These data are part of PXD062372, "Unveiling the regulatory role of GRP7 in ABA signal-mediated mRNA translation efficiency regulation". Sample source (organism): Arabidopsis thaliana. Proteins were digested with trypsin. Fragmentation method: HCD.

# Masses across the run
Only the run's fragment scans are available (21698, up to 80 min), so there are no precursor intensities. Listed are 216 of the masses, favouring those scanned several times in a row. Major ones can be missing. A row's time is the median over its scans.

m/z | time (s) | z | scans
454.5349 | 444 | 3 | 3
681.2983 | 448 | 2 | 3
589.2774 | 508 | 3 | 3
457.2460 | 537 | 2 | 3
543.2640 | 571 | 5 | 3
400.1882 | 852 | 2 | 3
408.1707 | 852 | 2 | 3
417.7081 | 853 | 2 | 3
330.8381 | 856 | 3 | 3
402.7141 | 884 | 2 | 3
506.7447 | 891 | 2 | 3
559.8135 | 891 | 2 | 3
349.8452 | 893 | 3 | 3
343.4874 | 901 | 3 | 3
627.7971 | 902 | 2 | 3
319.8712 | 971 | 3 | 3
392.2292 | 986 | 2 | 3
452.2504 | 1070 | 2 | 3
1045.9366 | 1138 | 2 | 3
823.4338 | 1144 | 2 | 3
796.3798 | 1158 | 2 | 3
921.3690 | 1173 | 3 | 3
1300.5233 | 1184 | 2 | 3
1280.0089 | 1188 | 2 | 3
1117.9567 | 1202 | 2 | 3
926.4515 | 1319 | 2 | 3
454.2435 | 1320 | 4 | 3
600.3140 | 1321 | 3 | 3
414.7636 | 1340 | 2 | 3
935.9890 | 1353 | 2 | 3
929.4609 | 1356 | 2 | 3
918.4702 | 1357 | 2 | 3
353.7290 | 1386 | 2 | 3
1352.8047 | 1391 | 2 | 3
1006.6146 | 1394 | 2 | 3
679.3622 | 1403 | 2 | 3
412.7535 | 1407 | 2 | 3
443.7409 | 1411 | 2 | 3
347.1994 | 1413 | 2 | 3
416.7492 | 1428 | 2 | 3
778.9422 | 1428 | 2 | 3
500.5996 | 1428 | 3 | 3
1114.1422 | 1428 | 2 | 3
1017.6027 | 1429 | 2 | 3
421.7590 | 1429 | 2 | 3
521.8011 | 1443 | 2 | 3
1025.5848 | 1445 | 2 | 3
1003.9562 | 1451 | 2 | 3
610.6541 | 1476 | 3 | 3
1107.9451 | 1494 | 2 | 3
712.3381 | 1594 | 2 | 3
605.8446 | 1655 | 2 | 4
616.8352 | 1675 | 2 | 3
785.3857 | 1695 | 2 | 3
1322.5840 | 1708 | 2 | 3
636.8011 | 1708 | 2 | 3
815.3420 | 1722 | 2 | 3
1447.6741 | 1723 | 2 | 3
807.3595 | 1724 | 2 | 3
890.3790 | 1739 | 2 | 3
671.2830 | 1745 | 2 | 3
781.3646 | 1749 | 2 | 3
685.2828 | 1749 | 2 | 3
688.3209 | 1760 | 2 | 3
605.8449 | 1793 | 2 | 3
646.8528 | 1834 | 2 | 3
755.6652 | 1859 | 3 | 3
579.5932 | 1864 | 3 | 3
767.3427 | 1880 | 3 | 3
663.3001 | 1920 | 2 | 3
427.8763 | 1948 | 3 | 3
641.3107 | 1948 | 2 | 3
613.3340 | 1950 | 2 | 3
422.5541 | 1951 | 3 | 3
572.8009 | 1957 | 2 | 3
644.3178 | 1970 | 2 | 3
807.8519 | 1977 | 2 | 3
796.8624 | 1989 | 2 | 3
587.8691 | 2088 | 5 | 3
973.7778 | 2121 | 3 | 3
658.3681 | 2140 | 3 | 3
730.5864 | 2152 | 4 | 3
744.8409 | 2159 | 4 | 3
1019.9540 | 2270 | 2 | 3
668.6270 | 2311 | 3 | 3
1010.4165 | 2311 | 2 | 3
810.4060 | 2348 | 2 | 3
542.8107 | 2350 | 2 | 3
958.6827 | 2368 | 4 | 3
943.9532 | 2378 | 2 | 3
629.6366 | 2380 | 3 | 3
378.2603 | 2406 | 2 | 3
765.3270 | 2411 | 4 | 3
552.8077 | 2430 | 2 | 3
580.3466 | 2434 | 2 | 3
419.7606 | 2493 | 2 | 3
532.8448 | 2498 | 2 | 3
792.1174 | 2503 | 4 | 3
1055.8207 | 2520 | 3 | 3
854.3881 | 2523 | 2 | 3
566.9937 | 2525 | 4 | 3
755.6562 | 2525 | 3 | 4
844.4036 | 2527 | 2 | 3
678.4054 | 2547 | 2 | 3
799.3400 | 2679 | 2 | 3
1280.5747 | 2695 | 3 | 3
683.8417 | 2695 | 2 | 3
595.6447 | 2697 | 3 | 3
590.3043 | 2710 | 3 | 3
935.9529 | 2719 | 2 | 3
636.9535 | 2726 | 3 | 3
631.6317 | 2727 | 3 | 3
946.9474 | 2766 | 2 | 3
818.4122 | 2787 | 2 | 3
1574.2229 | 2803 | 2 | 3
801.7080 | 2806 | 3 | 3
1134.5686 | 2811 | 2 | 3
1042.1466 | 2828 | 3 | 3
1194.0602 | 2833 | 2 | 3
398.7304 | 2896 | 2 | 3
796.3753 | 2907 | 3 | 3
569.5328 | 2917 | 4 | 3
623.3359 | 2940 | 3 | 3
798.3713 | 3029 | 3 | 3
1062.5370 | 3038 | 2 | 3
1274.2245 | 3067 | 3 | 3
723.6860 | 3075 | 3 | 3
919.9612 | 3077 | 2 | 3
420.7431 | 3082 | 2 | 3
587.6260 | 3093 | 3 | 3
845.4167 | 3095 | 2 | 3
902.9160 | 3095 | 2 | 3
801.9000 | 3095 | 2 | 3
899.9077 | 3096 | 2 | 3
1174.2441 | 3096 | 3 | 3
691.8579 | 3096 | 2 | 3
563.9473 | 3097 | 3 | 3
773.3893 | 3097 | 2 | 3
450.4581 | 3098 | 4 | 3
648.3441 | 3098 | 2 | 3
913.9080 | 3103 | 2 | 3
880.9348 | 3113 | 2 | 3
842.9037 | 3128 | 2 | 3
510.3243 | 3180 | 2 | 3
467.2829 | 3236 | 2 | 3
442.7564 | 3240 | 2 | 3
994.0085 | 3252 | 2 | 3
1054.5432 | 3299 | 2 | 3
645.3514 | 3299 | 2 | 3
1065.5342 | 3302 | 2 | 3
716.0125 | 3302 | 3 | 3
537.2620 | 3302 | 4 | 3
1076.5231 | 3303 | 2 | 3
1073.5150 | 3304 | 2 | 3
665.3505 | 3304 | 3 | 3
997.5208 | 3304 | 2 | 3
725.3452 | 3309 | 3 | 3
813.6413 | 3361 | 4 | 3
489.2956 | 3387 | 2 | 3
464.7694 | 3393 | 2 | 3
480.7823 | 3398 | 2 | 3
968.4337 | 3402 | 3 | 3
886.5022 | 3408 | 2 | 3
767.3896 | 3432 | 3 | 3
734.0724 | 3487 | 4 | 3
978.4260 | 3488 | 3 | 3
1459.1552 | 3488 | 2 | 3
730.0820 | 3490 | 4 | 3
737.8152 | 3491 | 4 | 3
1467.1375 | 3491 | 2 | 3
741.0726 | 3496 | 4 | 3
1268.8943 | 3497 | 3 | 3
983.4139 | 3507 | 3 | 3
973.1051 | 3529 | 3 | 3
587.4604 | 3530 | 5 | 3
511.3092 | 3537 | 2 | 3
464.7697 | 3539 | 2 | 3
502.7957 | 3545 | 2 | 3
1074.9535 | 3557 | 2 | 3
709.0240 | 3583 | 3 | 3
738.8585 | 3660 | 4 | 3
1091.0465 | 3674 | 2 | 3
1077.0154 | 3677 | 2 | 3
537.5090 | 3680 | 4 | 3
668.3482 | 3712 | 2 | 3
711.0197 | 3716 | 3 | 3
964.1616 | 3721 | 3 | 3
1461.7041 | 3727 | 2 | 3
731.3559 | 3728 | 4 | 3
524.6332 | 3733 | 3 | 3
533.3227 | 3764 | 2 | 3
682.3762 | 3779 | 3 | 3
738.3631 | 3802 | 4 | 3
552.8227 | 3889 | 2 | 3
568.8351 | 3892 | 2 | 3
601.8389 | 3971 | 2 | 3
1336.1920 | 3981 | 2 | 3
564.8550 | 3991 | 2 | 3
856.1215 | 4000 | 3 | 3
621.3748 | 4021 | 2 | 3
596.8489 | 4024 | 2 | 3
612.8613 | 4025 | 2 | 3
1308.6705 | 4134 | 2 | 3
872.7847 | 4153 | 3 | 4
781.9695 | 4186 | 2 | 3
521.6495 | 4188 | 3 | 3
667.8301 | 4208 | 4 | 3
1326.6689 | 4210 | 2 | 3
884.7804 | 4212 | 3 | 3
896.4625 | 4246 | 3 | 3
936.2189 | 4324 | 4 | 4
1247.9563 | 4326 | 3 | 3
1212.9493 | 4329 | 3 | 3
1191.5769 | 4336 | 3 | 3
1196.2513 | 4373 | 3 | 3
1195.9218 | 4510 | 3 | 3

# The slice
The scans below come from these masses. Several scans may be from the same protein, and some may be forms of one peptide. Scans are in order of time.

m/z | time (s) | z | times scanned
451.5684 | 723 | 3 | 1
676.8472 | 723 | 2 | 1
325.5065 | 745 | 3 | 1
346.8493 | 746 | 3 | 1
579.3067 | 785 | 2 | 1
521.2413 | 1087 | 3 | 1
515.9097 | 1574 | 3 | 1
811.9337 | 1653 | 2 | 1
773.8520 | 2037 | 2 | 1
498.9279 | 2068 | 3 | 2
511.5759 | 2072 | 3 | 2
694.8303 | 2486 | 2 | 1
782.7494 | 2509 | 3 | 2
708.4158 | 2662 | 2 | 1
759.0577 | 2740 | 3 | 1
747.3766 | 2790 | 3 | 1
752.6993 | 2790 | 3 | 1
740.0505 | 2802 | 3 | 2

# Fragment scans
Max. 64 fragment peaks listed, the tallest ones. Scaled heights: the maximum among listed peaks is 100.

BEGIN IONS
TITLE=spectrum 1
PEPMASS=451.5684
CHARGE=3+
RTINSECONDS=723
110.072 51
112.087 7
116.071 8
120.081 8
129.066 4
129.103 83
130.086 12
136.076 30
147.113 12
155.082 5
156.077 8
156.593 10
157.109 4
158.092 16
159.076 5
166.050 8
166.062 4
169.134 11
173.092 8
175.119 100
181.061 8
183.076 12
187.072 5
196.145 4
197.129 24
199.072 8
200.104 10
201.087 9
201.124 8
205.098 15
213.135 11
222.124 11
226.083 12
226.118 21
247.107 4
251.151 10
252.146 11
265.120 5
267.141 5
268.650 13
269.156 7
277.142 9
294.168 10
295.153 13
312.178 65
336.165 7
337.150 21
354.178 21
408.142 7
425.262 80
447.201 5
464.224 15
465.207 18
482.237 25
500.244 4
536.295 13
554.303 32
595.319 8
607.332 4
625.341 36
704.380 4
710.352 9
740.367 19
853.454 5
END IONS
Interpreted peaks: {"y1": 175.119, "y2": 312.178, "y2(2+)": 156.593, "y3": 425.262, "y3(2+)": 213.135, "y4": 554.303, "y5": 625.341, "y6": 740.367, "y7": 853.454, "b4": 500.244, "y1-18": 157.109, "y1-17": 158.092, "y2-18": 294.168, "y2-17": 295.153, "y4-18": 536.295, "y4-18(2+)": 268.650, "y5-18": 607.332, "b2-18": 226.083, "b3-18": 354.178, "b4-18": 482.237, "b5-18": 595.319, "b6-18": 710.352, "internal DA-28": 159.076, "internal AE-28": 173.092, "internal AE-18": 183.076, "internal DA": 187.072, "internal AE": 201.087, "internal IH": 251.151, "immonium H": 110.072, "immonium R-17": 112.087}
First choice: ENKQLDAEIHR
Estimated probability: 99%

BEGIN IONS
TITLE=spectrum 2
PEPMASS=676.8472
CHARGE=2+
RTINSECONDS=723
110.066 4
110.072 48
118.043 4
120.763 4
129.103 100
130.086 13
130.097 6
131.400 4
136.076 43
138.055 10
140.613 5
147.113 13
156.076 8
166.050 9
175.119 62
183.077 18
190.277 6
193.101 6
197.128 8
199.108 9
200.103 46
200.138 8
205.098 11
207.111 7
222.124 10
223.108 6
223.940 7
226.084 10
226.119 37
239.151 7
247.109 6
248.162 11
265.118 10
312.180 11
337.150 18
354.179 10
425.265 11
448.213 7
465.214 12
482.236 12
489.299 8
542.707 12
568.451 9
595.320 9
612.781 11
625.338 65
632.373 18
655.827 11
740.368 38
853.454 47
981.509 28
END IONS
The same neutral mass as scan 1, at another charge and at about the same time. Shared peaks include scan 1's y1, y2, y3, y5, y6 and y7.
Interpreted peaks: {"y1": 175.119, "y2": 312.180, "y3": 425.265, "y5": 625.338, "y6": 740.368, "y7": 853.454, "y8": 981.509, "b2-18": 226.084, "b3-18": 354.179, "b4-18": 482.236, "b5-18": 595.320, "immonium H": 110.072}
First choice: ENKQLDAEIHR
Estimated probability: 99%

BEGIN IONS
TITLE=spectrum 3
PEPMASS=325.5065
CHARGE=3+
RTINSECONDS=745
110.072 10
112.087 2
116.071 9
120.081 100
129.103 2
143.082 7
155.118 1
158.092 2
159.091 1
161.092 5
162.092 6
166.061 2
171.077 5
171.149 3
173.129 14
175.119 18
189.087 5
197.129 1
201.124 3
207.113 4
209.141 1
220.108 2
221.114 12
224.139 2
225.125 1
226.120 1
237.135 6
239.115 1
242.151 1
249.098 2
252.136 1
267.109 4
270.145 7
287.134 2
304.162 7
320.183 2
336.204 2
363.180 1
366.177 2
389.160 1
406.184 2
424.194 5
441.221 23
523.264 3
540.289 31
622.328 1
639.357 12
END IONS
Interpreted peaks: {"y1": 175.119, "y2": 304.162, "y3": 441.221, "y3(2+)": 221.114, "y4": 540.289, "y5": 639.357, "y5(2+)": 320.183, "y1-17": 158.092, "y2-17": 287.134, "y3-17": 424.194, "y4-17": 523.264, "y5-17": 622.328, "a2": 207.113, "internal ST-28": 161.092, "internal ST-18": 171.077, "internal TV-28": 173.129, "internal ST": 189.087, "internal TV": 201.124, "internal VH-28": 209.141, "internal VH": 237.135, "internal HE-28": 239.115, "internal HE-18": 249.098, "internal HE": 267.109, "internal VVH": 336.204, "internal VHE": 366.177, "immonium H": 110.072, "immonium R-17": 112.087, "immonium F": 120.081}
First choice: FSTVVHER
Estimated probability: 99%

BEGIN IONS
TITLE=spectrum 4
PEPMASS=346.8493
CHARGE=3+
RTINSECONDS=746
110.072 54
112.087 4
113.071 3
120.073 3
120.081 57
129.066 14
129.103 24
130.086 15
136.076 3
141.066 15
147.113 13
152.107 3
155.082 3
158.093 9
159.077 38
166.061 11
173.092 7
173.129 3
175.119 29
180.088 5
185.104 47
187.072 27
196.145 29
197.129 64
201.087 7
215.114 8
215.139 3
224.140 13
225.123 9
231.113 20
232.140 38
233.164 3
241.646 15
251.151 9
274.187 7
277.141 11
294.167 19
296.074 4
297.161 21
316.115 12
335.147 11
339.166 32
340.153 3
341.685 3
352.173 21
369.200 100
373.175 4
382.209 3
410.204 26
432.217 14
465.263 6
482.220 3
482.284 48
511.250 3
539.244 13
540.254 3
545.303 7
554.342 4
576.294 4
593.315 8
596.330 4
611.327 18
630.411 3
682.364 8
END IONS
Interpreted peaks: {"y1": 175.119, "y2": 369.200, "y2(2+)": 185.104, "y3": 482.284, "y3(2+)": 241.646, "y4": 611.327, "y5": 682.364, "y5(2+)": 341.685, "y1-17": 158.093, "y2-17": 352.173, "y4-18": 593.315, "y4-18(2+)": 297.161, "b2-18": 224.140, "b2-17": 225.123, "b3-18": 339.166, "b3-17": 340.153, "b4-18": 410.204, "b5-18": 539.244, "internal DA-28": 159.077, "internal AE-28": 173.092, "internal DA": 187.072, "internal AE": 201.087, "internal DAE": 316.115, "immonium H": 110.072, "immonium R-17": 112.087}
First choice: QLDAEIH(cam)R
Estimated probability: 70%

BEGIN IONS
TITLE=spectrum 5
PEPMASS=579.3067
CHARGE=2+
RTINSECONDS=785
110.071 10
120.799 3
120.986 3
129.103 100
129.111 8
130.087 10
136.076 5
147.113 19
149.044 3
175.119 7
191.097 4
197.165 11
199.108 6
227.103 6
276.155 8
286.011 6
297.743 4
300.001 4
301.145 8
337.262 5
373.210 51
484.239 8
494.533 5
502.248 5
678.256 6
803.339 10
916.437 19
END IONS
Interpreted peaks: {"y1": 147.113, "y2": 276.155, "y3": 373.210, "y4": 502.248, "y7": 803.339, "y8": 916.437, "y1-18": 129.103, "y1-17": 130.087, "y4-18": 484.239, "b3-18": 337.262, "internal EP-28": 199.108, "internal EP": 227.103}
First choice: KLLGEDEPEK
Estimated probability: 99%

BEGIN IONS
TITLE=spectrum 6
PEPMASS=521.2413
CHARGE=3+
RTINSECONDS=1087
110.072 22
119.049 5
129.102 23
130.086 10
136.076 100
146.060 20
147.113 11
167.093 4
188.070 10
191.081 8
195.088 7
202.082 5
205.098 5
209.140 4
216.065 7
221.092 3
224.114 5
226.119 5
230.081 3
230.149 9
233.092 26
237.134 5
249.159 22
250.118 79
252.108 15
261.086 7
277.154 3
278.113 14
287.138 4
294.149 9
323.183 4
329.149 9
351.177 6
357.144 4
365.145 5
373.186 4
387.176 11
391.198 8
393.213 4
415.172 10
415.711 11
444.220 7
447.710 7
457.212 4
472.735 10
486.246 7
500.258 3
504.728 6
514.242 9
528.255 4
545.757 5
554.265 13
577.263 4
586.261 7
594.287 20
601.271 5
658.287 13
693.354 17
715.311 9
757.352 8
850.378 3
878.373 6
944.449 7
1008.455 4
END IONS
Interpreted peaks: {"y1": 147.113, "y2": 294.149, "y3": 457.212, "y5": 658.287, "y6": 757.352, "y7(2+)": 447.710, "y9": 1008.455, "y9(2+)": 504.728, "y10(2+)": 586.261, "b2": 278.113, "b3": 391.198, "b4": 554.265, "y1-18": 129.102, "y1-17": 130.086, "y2-64": 230.149, "y3-64": 393.213, "y5-64": 594.287, "y6-64": 693.354, "y7-64(2+)": 415.711, "y9-64(2+)": 472.735, "y10-18(2+)": 577.263, "b2-17": 261.086, "b3-18": 373.186, "a2": 250.118, "internal GH-28": 167.093, "internal GH": 195.088, "internal SN": 202.082, "internal HV-28": 209.140, "internal YG": 221.092, "internal HV": 237.134, "internal YI-28": 249.159, "internal GGH": 252.108, "internal YI": 277.154, "internal GGHV": 351.177, "internal SNY": 365.145, "internal YGGH": 415.172, "immonium H": 110.072, "immonium Y": 136.076}
First choice: NYIYGGHVSNYM(ox)K
Estimated probability: 99%

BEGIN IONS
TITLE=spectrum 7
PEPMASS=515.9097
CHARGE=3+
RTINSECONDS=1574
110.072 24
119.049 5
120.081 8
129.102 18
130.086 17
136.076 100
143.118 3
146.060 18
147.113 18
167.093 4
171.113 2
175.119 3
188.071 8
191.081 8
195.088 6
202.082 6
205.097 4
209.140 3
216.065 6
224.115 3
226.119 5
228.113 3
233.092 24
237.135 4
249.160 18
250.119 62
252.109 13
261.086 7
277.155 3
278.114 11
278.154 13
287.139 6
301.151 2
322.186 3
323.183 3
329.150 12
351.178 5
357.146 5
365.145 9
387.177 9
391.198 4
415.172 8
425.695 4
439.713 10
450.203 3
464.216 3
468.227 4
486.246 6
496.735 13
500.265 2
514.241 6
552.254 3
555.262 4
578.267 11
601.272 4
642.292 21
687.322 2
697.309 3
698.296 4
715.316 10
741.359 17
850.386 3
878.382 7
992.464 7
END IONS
Compared with scan 6, the neutral mass is about 15.99 Da lighter. Shared peaks include that scan's b2, b3 and y1. Moved by the same mass, divided by the ion's charge: scan 6's y2 to 278.154, y5 to 642.292, y6 to 741.359, y7(2+) to 439.713, y9 to 992.464.
Interpreted peaks: {"y1": 147.113, "y2": 278.154, "y4": 555.262, "y5": 642.292, "y6": 741.359, "y7(2+)": 439.713, "y8(2+)": 468.227, "y9": 992.464, "y9(2+)": 496.735, "y10(2+)": 578.267, "b2": 278.114, "b3": 391.198, "y1-18": 129.102, "y1-17": 130.086, "b2-17": 261.086, "a2": 250.119, "internal GH-28": 167.093, "internal GH": 195.088, "internal SN": 202.082, "internal HV-28": 209.140, "internal HV": 237.135, "internal YI-28": 249.160, "internal GGH": 252.109, "internal YI": 277.155, "internal VSN": 301.151, "internal GGHV": 351.178, "internal SNY": 365.145, "internal YGGH": 415.172, "internal VSNY": 464.216, "immonium H": 110.072, "immonium Y": 136.076}
First choice: NYIYGGHVSNYMK
Estimated probability: 99%

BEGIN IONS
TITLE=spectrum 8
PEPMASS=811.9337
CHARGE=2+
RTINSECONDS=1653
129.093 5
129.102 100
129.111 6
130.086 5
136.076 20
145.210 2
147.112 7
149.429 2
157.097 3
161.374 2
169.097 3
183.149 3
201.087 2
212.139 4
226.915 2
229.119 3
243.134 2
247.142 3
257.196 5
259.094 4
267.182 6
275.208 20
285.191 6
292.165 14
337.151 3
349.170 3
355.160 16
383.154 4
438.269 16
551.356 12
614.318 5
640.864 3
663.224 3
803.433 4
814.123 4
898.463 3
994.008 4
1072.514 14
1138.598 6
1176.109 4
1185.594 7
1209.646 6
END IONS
Interpreted peaks: {"y1": 147.112, "y2": 275.208, "y3": 438.269, "y4": 551.356, "y9": 1138.598, "y10": 1209.646, "b3": 285.191, "b6": 614.318, "b10": 1072.514, "b11": 1185.594, "y1-18": 129.102, "y1-17": 130.086, "b2-17": 169.097, "b3-18": 267.182, "a3": 257.196, "prec-17(2+)": 803.433, "internal GV": 157.097, "internal EA": 201.087, "internal VE": 229.119, "internal IE": 243.134, "internal EE": 259.094, "internal YK": 292.165, "immonium Y": 136.076}
First choice: KGVEAESIEELYKK
Estimated probability: 99%

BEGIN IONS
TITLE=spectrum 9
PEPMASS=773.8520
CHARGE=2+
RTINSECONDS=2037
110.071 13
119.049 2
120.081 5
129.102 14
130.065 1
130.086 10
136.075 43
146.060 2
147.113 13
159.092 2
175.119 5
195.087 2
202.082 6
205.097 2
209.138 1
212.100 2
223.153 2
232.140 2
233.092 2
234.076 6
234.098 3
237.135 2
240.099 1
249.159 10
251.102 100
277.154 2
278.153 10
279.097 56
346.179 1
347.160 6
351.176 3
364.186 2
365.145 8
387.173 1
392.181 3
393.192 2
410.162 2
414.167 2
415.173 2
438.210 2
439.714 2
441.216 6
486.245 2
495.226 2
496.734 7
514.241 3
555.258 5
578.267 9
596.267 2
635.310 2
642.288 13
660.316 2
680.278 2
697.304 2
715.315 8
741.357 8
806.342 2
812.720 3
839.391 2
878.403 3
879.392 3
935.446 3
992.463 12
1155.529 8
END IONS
Relative to scan 7, this peptide measures about 0.98 Da heavier. The peaks in common include that scan's y1, y2, y4, y5, y6, y7(2+) and y10(2+). Shifted by that mass: that scan's b2 to 279.097, b3 to 392.181.
Interpreted peaks: {"y1": 147.113, "y2": 278.153, "y3": 441.216, "y4": 555.258, "y5": 642.288, "y6": 741.357, "y7": 878.403, "y7(2+)": 439.714, "y8": 935.446, "y10": 1155.529, "y10(2+)": 578.267, "b2": 279.097, "b3": 392.181, "b7": 806.342, "b9": 992.463, "b9(2+)": 496.734, "y1-18": 129.102, "y1-17": 130.086, "a2": 251.102, "a3": 364.186, "internal GH": 195.087, "internal SN": 202.082, "internal HV-28": 209.138, "internal HV": 237.135, "internal YI-28": 249.159, "internal YI": 277.154, "internal GGHV": 351.176, "internal SNY": 365.145, "internal YGGH": 415.173, "internal HVSN": 438.210, "immonium H": 110.071, "immonium Y": 136.075}
First choice: N(deam)YIYGGHVSNYMK
Estimated probability: 99%

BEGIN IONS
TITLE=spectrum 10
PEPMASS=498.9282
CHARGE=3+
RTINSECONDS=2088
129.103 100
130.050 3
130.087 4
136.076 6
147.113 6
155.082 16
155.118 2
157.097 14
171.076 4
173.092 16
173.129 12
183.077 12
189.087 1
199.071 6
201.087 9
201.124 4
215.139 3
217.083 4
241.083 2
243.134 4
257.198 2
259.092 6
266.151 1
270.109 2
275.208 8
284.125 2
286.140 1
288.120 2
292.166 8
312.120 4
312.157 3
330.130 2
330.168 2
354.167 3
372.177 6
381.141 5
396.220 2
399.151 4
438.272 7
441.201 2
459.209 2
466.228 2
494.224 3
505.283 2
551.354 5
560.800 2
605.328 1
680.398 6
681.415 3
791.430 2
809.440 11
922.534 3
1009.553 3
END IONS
Compared with scan 8, the neutral mass is about 128.09 Da lighter. Shared peaks include that scan's y1, y2, y3 and y4. Moved by the same mass: that scan's b3 to 157.097 (b2 here).
Interpreted peaks: {"y1": 147.113, "y2": 275.208, "y3": 438.272, "y4": 551.354, "y5": 680.398, "y6": 809.440, "y8": 1009.553, "y8(2+)": 505.283, "y10(2+)": 605.328, "b2": 157.097, "b3": 286.140, "y1-17": 130.087, "y2-18": 257.198, "y6-18": 791.430, "y6-18(2+)": 396.220, "y9-18(2+)": 560.800, "a2": 129.103, "internal EA-28": 173.092, "internal SI-28": 173.129, "internal EA-18": 183.077, "internal ES-28": 189.087, "internal ES-18": 199.071, "internal EA": 201.087, "internal SI": 201.124, "internal IE-28": 215.139, "internal ES": 217.083, "internal EE-18": 241.083, "internal IE": 243.134, "internal EE": 259.092, "internal AES-18": 270.109, "internal AES": 288.120, "internal YK": 292.166, "internal EAE-18": 312.120, "internal ESI-18": 312.157, "internal EAE": 330.130, "internal ESI": 330.168, "internal IEE-18": 354.167, "internal IEE": 372.177, "internal ESIE": 459.209, "immonium Y": 136.076}
First choice: GVEAESIEELYKK
Estimated probability: 99%

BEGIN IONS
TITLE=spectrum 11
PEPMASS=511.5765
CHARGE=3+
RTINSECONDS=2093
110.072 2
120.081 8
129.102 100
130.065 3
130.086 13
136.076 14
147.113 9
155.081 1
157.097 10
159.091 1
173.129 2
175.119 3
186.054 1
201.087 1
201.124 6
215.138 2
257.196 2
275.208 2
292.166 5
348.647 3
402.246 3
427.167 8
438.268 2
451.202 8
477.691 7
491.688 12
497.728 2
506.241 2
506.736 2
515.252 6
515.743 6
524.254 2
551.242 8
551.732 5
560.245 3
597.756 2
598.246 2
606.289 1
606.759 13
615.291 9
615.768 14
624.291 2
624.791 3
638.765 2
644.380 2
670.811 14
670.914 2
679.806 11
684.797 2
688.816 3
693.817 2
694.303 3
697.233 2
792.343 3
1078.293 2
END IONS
Relative to scan 10, this peptide measures about 37.94 Da heavier. Recurring here: that scan's b2, y1, y2 and y3. Moved by the same mass, divided by the ion's charge: scan 10's y8(2+) to 524.254, y10(2+) to 624.291.
Interpreted peaks: {"y1": 147.113, "y2": 275.208, "y3": 438.268, "y8(2+)": 524.254, "y10(2+)": 624.291, "y11(2+)": 688.816, "b2": 157.097, "b12(2+)": 693.817, "y1-17": 130.086, "y2-18": 257.196, "y8-18(2+)": 515.252, "y8-17(2+)": 515.743, "y10-18(2+)": 615.291, "y11-18(2+)": 679.806, "b12-18(2+)": 684.797, "a2": 129.102, "internal SI-28": 173.129, "internal EA": 201.087, "internal SI": 201.124, "internal YK": 292.166, "immonium Y": 136.076, "y10(2+) 13C": 624.791}
First choice: GVEAESIEELYKK with a calcium ion in place of two protons (+37.947 Da); the site is not settled
Estimated probability: 90%

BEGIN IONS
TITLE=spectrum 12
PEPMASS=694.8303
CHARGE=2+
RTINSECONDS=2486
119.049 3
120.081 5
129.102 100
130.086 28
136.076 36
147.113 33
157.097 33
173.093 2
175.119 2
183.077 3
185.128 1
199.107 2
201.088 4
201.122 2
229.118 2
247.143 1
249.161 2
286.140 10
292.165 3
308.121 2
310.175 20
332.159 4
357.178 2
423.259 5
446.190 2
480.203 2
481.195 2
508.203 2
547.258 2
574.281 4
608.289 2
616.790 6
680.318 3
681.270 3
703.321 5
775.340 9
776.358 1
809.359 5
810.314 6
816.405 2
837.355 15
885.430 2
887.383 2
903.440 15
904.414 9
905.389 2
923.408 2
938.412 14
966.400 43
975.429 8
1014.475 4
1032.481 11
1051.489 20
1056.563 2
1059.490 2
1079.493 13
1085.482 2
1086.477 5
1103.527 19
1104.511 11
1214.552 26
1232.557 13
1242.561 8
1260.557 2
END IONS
Against scan 10, the neutral mass is about 106.12 Da lighter. Shared peaks include scan 10's b2, b3 and y1. Moved by the same mass: scan 10's y5 to 574.281 (y4 here), y6 to 703.321 (y5 here), y8 to 903.440 (y7 here).
Interpreted peaks: {"y1": 147.113, "y2": 310.175, "y3": 423.259, "y4": 574.281, "y5": 703.321, "y6": 816.405, "y7": 903.440, "y8": 1032.481, "y9": 1103.527, "y10": 1232.557, "y10(2+)": 616.790, "b2": 157.097, "b3": 286.140, "b4": 357.178, "b9": 966.400, "b10": 1079.493, "b11": 1242.561, "y1-17": 130.086, "y2-18": 292.165, "y7-18": 885.430, "y8-18": 1014.475, "y9-17": 1086.477, "y10-18": 1214.552, "a2": 129.102, "a9": 938.412, "a10": 1051.489, "internal EA-28": 173.093, "internal EA-18": 183.077, "internal EA": 201.088, "internal SI": 201.122, "internal VE": 229.118, "immonium Y": 136.076}
First choice: GVEAESIEELYK, carrying a sodium ion in place of a proton (+21.982 Da) at an undetermined site
Estimated probability: 90%

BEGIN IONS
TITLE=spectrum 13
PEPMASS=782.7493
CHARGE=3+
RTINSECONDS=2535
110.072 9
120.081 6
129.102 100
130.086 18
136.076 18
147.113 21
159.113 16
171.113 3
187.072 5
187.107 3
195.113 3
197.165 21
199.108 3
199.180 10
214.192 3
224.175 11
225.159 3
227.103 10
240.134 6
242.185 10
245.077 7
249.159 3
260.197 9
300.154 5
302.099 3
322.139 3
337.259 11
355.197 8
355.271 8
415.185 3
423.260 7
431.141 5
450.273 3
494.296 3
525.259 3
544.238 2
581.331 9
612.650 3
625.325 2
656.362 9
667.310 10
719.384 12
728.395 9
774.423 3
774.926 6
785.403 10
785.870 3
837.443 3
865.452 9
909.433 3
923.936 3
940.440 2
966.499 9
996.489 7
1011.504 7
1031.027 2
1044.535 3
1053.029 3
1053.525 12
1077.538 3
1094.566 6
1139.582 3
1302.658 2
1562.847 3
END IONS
Interpreted peaks: {"y1": 147.113, "y2": 260.197, "y3": 423.260, "y4": 494.296, "y5": 581.331, "y6": 728.395, "y7": 865.452, "y8": 966.499, "y9": 1094.566, "y17(2+)": 996.489, "y18(2+)": 1053.029, "b2": 242.185, "b3": 355.271, "b6": 656.362, "b7": 785.403, "b9": 1011.504, "b10": 1139.582, "y1-18": 129.102, "y1-17": 130.086, "y9-17": 1077.538, "b2-18": 224.175, "b2-17": 225.159, "b3-18": 337.259, "a2": 214.192, "internal LG": 171.113, "internal GE": 187.072, "internal EP-28": 199.108, "internal EP": 227.103, "internal ED": 245.077, "internal LGE": 300.154, "internal GED": 302.099, "internal SAY": 322.139, "internal PEK": 355.197, "internal LGED": 415.185, "internal GEDE": 431.141, "immonium H": 110.072, "immonium F": 120.081, "immonium Y": 136.076}
First choice: KLLGEDEPEKLQTHFSAYIK
Estimated probability: 99%

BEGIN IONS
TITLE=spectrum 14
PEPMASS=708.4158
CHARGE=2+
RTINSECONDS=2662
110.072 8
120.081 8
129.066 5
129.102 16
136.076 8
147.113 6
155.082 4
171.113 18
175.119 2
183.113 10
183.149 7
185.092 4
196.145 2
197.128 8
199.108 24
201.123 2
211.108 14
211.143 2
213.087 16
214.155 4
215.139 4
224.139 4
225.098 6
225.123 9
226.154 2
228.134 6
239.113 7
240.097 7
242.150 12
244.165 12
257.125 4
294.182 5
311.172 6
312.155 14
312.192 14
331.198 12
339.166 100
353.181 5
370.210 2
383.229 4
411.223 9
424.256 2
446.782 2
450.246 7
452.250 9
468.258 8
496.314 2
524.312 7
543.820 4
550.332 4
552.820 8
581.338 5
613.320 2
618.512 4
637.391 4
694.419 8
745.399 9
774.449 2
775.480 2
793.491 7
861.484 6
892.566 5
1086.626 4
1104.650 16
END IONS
Interpreted peaks: {"y1": 147.113, "y2": 244.165, "y3": 331.198, "y4": 468.258, "y5": 581.338, "y6": 694.419, "y7": 793.491, "y8": 892.566, "y8(2+)": 446.782, "y10": 1104.650, "y10(2+)": 552.820, "b2": 199.108, "b3": 312.192, "y1-18": 129.102, "y2-18": 226.154, "y4-18": 450.246, "y7-18": 775.480, "y10-18": 1086.626, "y10-18(2+)": 543.820, "b3-18": 294.182, "a2": 171.113, "internal PDV": 312.155, "internal PDVV": 411.223, "internal PDVVI": 524.312, "internal PDVVII": 637.391, "immonium H": 110.072}
First choice: TPLPDVVIIHSPK
Estimated probability: 99%

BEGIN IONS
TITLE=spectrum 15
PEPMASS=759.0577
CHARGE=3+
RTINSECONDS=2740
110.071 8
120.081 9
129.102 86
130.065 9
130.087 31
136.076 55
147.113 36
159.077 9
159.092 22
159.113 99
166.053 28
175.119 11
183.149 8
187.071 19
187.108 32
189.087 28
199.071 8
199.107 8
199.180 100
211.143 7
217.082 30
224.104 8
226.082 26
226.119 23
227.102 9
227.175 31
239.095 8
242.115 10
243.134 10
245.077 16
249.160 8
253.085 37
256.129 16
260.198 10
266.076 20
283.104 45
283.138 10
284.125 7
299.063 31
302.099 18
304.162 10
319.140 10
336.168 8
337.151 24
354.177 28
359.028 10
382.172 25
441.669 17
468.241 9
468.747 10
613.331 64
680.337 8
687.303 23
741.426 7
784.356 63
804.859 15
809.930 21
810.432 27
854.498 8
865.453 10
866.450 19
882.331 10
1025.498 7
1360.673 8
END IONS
Interpreted peaks: {"y1": 147.113, "y2": 260.198, "y7": 865.453, "y13(2+)": 809.930, "b2": 227.175, "y1-18": 129.102, "y1-17": 130.087, "a2": 199.180, "internal GED": 302.099, "immonium H": 110.071, "immonium F": 120.081, "immonium Y": 136.076, "y13(2+) 13C": 810.432}
First choice: LLGEDEPE(cam)KLQTHFSAYIK
Estimated probability: 25%
Other possibilities: LLGEDEPEK(cam)LQTHFSAYIK, probability 10%
Too few site-determining ions to place the modification firmly.

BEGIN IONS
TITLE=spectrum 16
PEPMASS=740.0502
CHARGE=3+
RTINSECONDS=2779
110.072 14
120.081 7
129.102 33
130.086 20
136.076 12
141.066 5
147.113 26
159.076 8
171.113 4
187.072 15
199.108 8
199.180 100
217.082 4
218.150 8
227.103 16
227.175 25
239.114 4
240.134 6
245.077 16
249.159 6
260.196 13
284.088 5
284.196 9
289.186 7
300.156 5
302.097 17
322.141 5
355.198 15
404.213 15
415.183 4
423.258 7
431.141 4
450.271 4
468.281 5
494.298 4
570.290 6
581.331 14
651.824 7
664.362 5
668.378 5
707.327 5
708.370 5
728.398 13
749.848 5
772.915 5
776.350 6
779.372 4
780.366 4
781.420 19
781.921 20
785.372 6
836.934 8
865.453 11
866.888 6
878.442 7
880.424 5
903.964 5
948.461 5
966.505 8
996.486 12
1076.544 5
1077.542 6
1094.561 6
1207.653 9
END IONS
Against scan 13, the neutral mass is about 128.10 Da lighter. Shared peaks include scan 13's y3, y4, y5, y6, y7, y8, y9 and y17(2+). Shifted by that mass: scan 13's b3 to 227.175 (b2 here).
Interpreted peaks: {"y1": 147.113, "y2": 260.196, "y3": 423.258, "y4": 494.298, "y5": 581.331, "y6": 728.398, "y7": 865.453, "y8": 966.505, "y9": 1094.561, "y10": 1207.653, "y11(2+)": 668.378, "y13(2+)": 781.420, "y17(2+)": 996.486, "b2": 227.175, "b3": 284.196, "y1-18": 129.102, "y1-17": 130.086, "y9-18": 1076.544, "y9-17": 1077.542, "y13-17(2+)": 772.915, "y14-18(2+)": 836.934, "a2": 199.180, "internal SA-18": 141.066, "internal SA": 159.076, "internal LG": 171.113, "internal GE": 187.072, "internal EP-28": 199.108, "internal ED-28": 217.082, "internal EP": 227.103, "internal TH": 239.114, "internal ED": 245.077, "internal GED-18": 284.088, "internal LGE": 300.156, "internal GED": 302.097, "internal SAY": 322.141, "internal PEK": 355.198, "internal LGED": 415.183, "internal GEDE": 431.141, "internal PEKL": 468.281, "immonium H": 110.072, "immonium F": 120.081, "immonium Y": 136.076, "y13(2+) 13C": 781.921}
First choice: LLGEDEPEKLQTHFSAYIK
Estimated probability: 99%

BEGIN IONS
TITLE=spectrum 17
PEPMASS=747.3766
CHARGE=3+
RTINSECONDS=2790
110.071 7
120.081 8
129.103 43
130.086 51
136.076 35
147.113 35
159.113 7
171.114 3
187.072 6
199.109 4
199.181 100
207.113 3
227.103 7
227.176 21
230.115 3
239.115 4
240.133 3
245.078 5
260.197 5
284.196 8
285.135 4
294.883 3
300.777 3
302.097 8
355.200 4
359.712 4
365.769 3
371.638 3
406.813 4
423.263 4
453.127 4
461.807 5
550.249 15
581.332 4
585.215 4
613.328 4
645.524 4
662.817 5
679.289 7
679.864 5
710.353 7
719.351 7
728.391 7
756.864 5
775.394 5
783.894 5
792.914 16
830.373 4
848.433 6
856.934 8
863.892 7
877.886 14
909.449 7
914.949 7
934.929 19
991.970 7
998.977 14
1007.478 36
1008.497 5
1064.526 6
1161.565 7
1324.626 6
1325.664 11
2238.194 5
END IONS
Against scan 16, this peptide measures about 21.98 Da heavier. The peaks in common include scan 16's b2, b3, y1, y2, y3, y5 and y6. Shifted by that mass, divided by the ion's charge: that scan's y17(2+) to 1007.478.
Interpreted peaks: {"y1": 147.113, "y2": 260.197, "y3": 423.263, "y5": 581.332, "y6": 728.391, "y17(2+)": 1007.478, "b2": 227.176, "b3": 284.196, "b5": 550.249, "b6": 679.289, "b13(2+)": 756.864, "b16(2+)": 909.449, "y1-18": 129.103, "y1-17": 130.086, "y7-17": 848.433, "y17-17(2+)": 998.977, "a2": 199.181, "internal LG": 171.114, "internal EP-28": 199.109, "internal EP": 227.103, "internal QT": 230.115, "internal TH": 239.115, "internal DE": 245.078, "internal HF": 285.135, "internal PEK": 355.200, "immonium H": 110.071, "immonium F": 120.081, "immonium Y": 136.076}
First choice: LLGEDEPEKLQTHFSAYIK with a sodium ion in place of a proton (+21.982 Da); the site is not settled
Estimated probability: 90%

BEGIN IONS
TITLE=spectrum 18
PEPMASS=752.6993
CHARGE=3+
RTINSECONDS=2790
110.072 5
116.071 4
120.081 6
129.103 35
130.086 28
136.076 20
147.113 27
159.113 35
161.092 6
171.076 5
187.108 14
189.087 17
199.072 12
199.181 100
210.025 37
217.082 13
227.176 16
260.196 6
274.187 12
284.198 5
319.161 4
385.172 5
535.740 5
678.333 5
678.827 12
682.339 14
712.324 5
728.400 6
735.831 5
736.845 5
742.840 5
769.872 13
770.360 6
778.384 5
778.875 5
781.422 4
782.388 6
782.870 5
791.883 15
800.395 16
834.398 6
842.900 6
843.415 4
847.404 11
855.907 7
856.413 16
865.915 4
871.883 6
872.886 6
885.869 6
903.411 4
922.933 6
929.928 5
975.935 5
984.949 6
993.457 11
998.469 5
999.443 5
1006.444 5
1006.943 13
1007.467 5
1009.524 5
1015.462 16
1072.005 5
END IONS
Interpreted peaks: {"y1": 147.113, "y2": 260.196, "y6": 728.400, "y13(2+)": 800.395, "y17(2+)": 1015.462, "y18(2+)": 1072.005, "b2": 227.176, "b3": 284.198, "y1-18": 129.103, "y1-17": 130.086, "y13-17(2+)": 791.883, "y14-18(2+)": 855.907, "y14-17(2+)": 856.413, "y17-17(2+)": 1006.943, "a2": 199.181, "immonium H": 110.072, "immonium F": 120.081, "immonium Y": 136.076}
First choice: LLGEDEPEKLQTHFSAYIK plus a calcium ion in place of two protons (+37.947 Da), site not determined
Estimated probability: 40%

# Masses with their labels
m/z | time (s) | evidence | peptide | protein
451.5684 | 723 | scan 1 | ENKQLDAEIHR | RPL5A (or a close relative)
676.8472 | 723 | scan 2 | ENKQLDAEIHR | RPL5A (or a close relative)
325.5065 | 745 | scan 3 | FSTVVHER | CAT3
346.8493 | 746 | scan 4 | QLDAEIH(cam)R (uncertain) | RPL5A (or a close relative), if the peptide is right
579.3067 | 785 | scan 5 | KLLGEDEPEK | RPL5A (or a close relative)
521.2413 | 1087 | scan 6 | NYIYGGHVSNYM(ox)K | RPL5A (or a close relative)
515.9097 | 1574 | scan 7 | NYIYGGHVSNYMK | RPL5A (or a close relative)
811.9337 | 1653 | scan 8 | KGVEAESIEELYKK | RPL5A
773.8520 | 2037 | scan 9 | N(deam)YIYGGHVSNYMK | RPL5A (or a close relative)
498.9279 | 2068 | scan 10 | GVEAESIEELYKK | RPL5A
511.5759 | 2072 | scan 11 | GVEAESIEELYKK, carrying a calcium ion in place of two protons (+37.947 Da) at an undetermined site | RPL5A
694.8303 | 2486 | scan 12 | GVEAESIEELYK + a sodium ion in place of a proton (+21.982 Da) (site open) | RPL5A
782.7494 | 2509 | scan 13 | KLLGEDEPEKLQTHFSAYIK | RPL5A (or a close relative)
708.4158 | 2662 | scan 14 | TPLPDVVIIHSPK | RPS3B
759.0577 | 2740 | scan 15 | LLGEDEPE(cam)KLQTHFSAYIK (only a guess) | RPL5A (or a close relative), if the peptide is right
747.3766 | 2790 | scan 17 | LLGEDEPEKLQTHFSAYIK with a sodium ion in place of a proton (+21.982 Da); the site is not settled | RPL5A (or a close relative)
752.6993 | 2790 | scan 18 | LLGEDEPEKLQTHFSAYIK, carrying a calcium ion in place of two protons (+37.947 Da) at an undetermined site (only a guess) | RPL5A (or a close relative), if the peptide is right
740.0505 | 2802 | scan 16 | LLGEDEPEKLQTHFSAYIK | RPL5A (or a close relative)

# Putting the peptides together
- Scans 1, 2, 5, 6, 7, 8, 9, 10, 11, 12, 13, 16 and 17: 8 peptides of Large ribosomal subunit protein uL18z (RPL5A, Q8LBI1). These scans cover residues 185-241 of its 301 residues. 5 of the peptides could also come from a close relative. Scans 4, 15 and 18 may belong here too.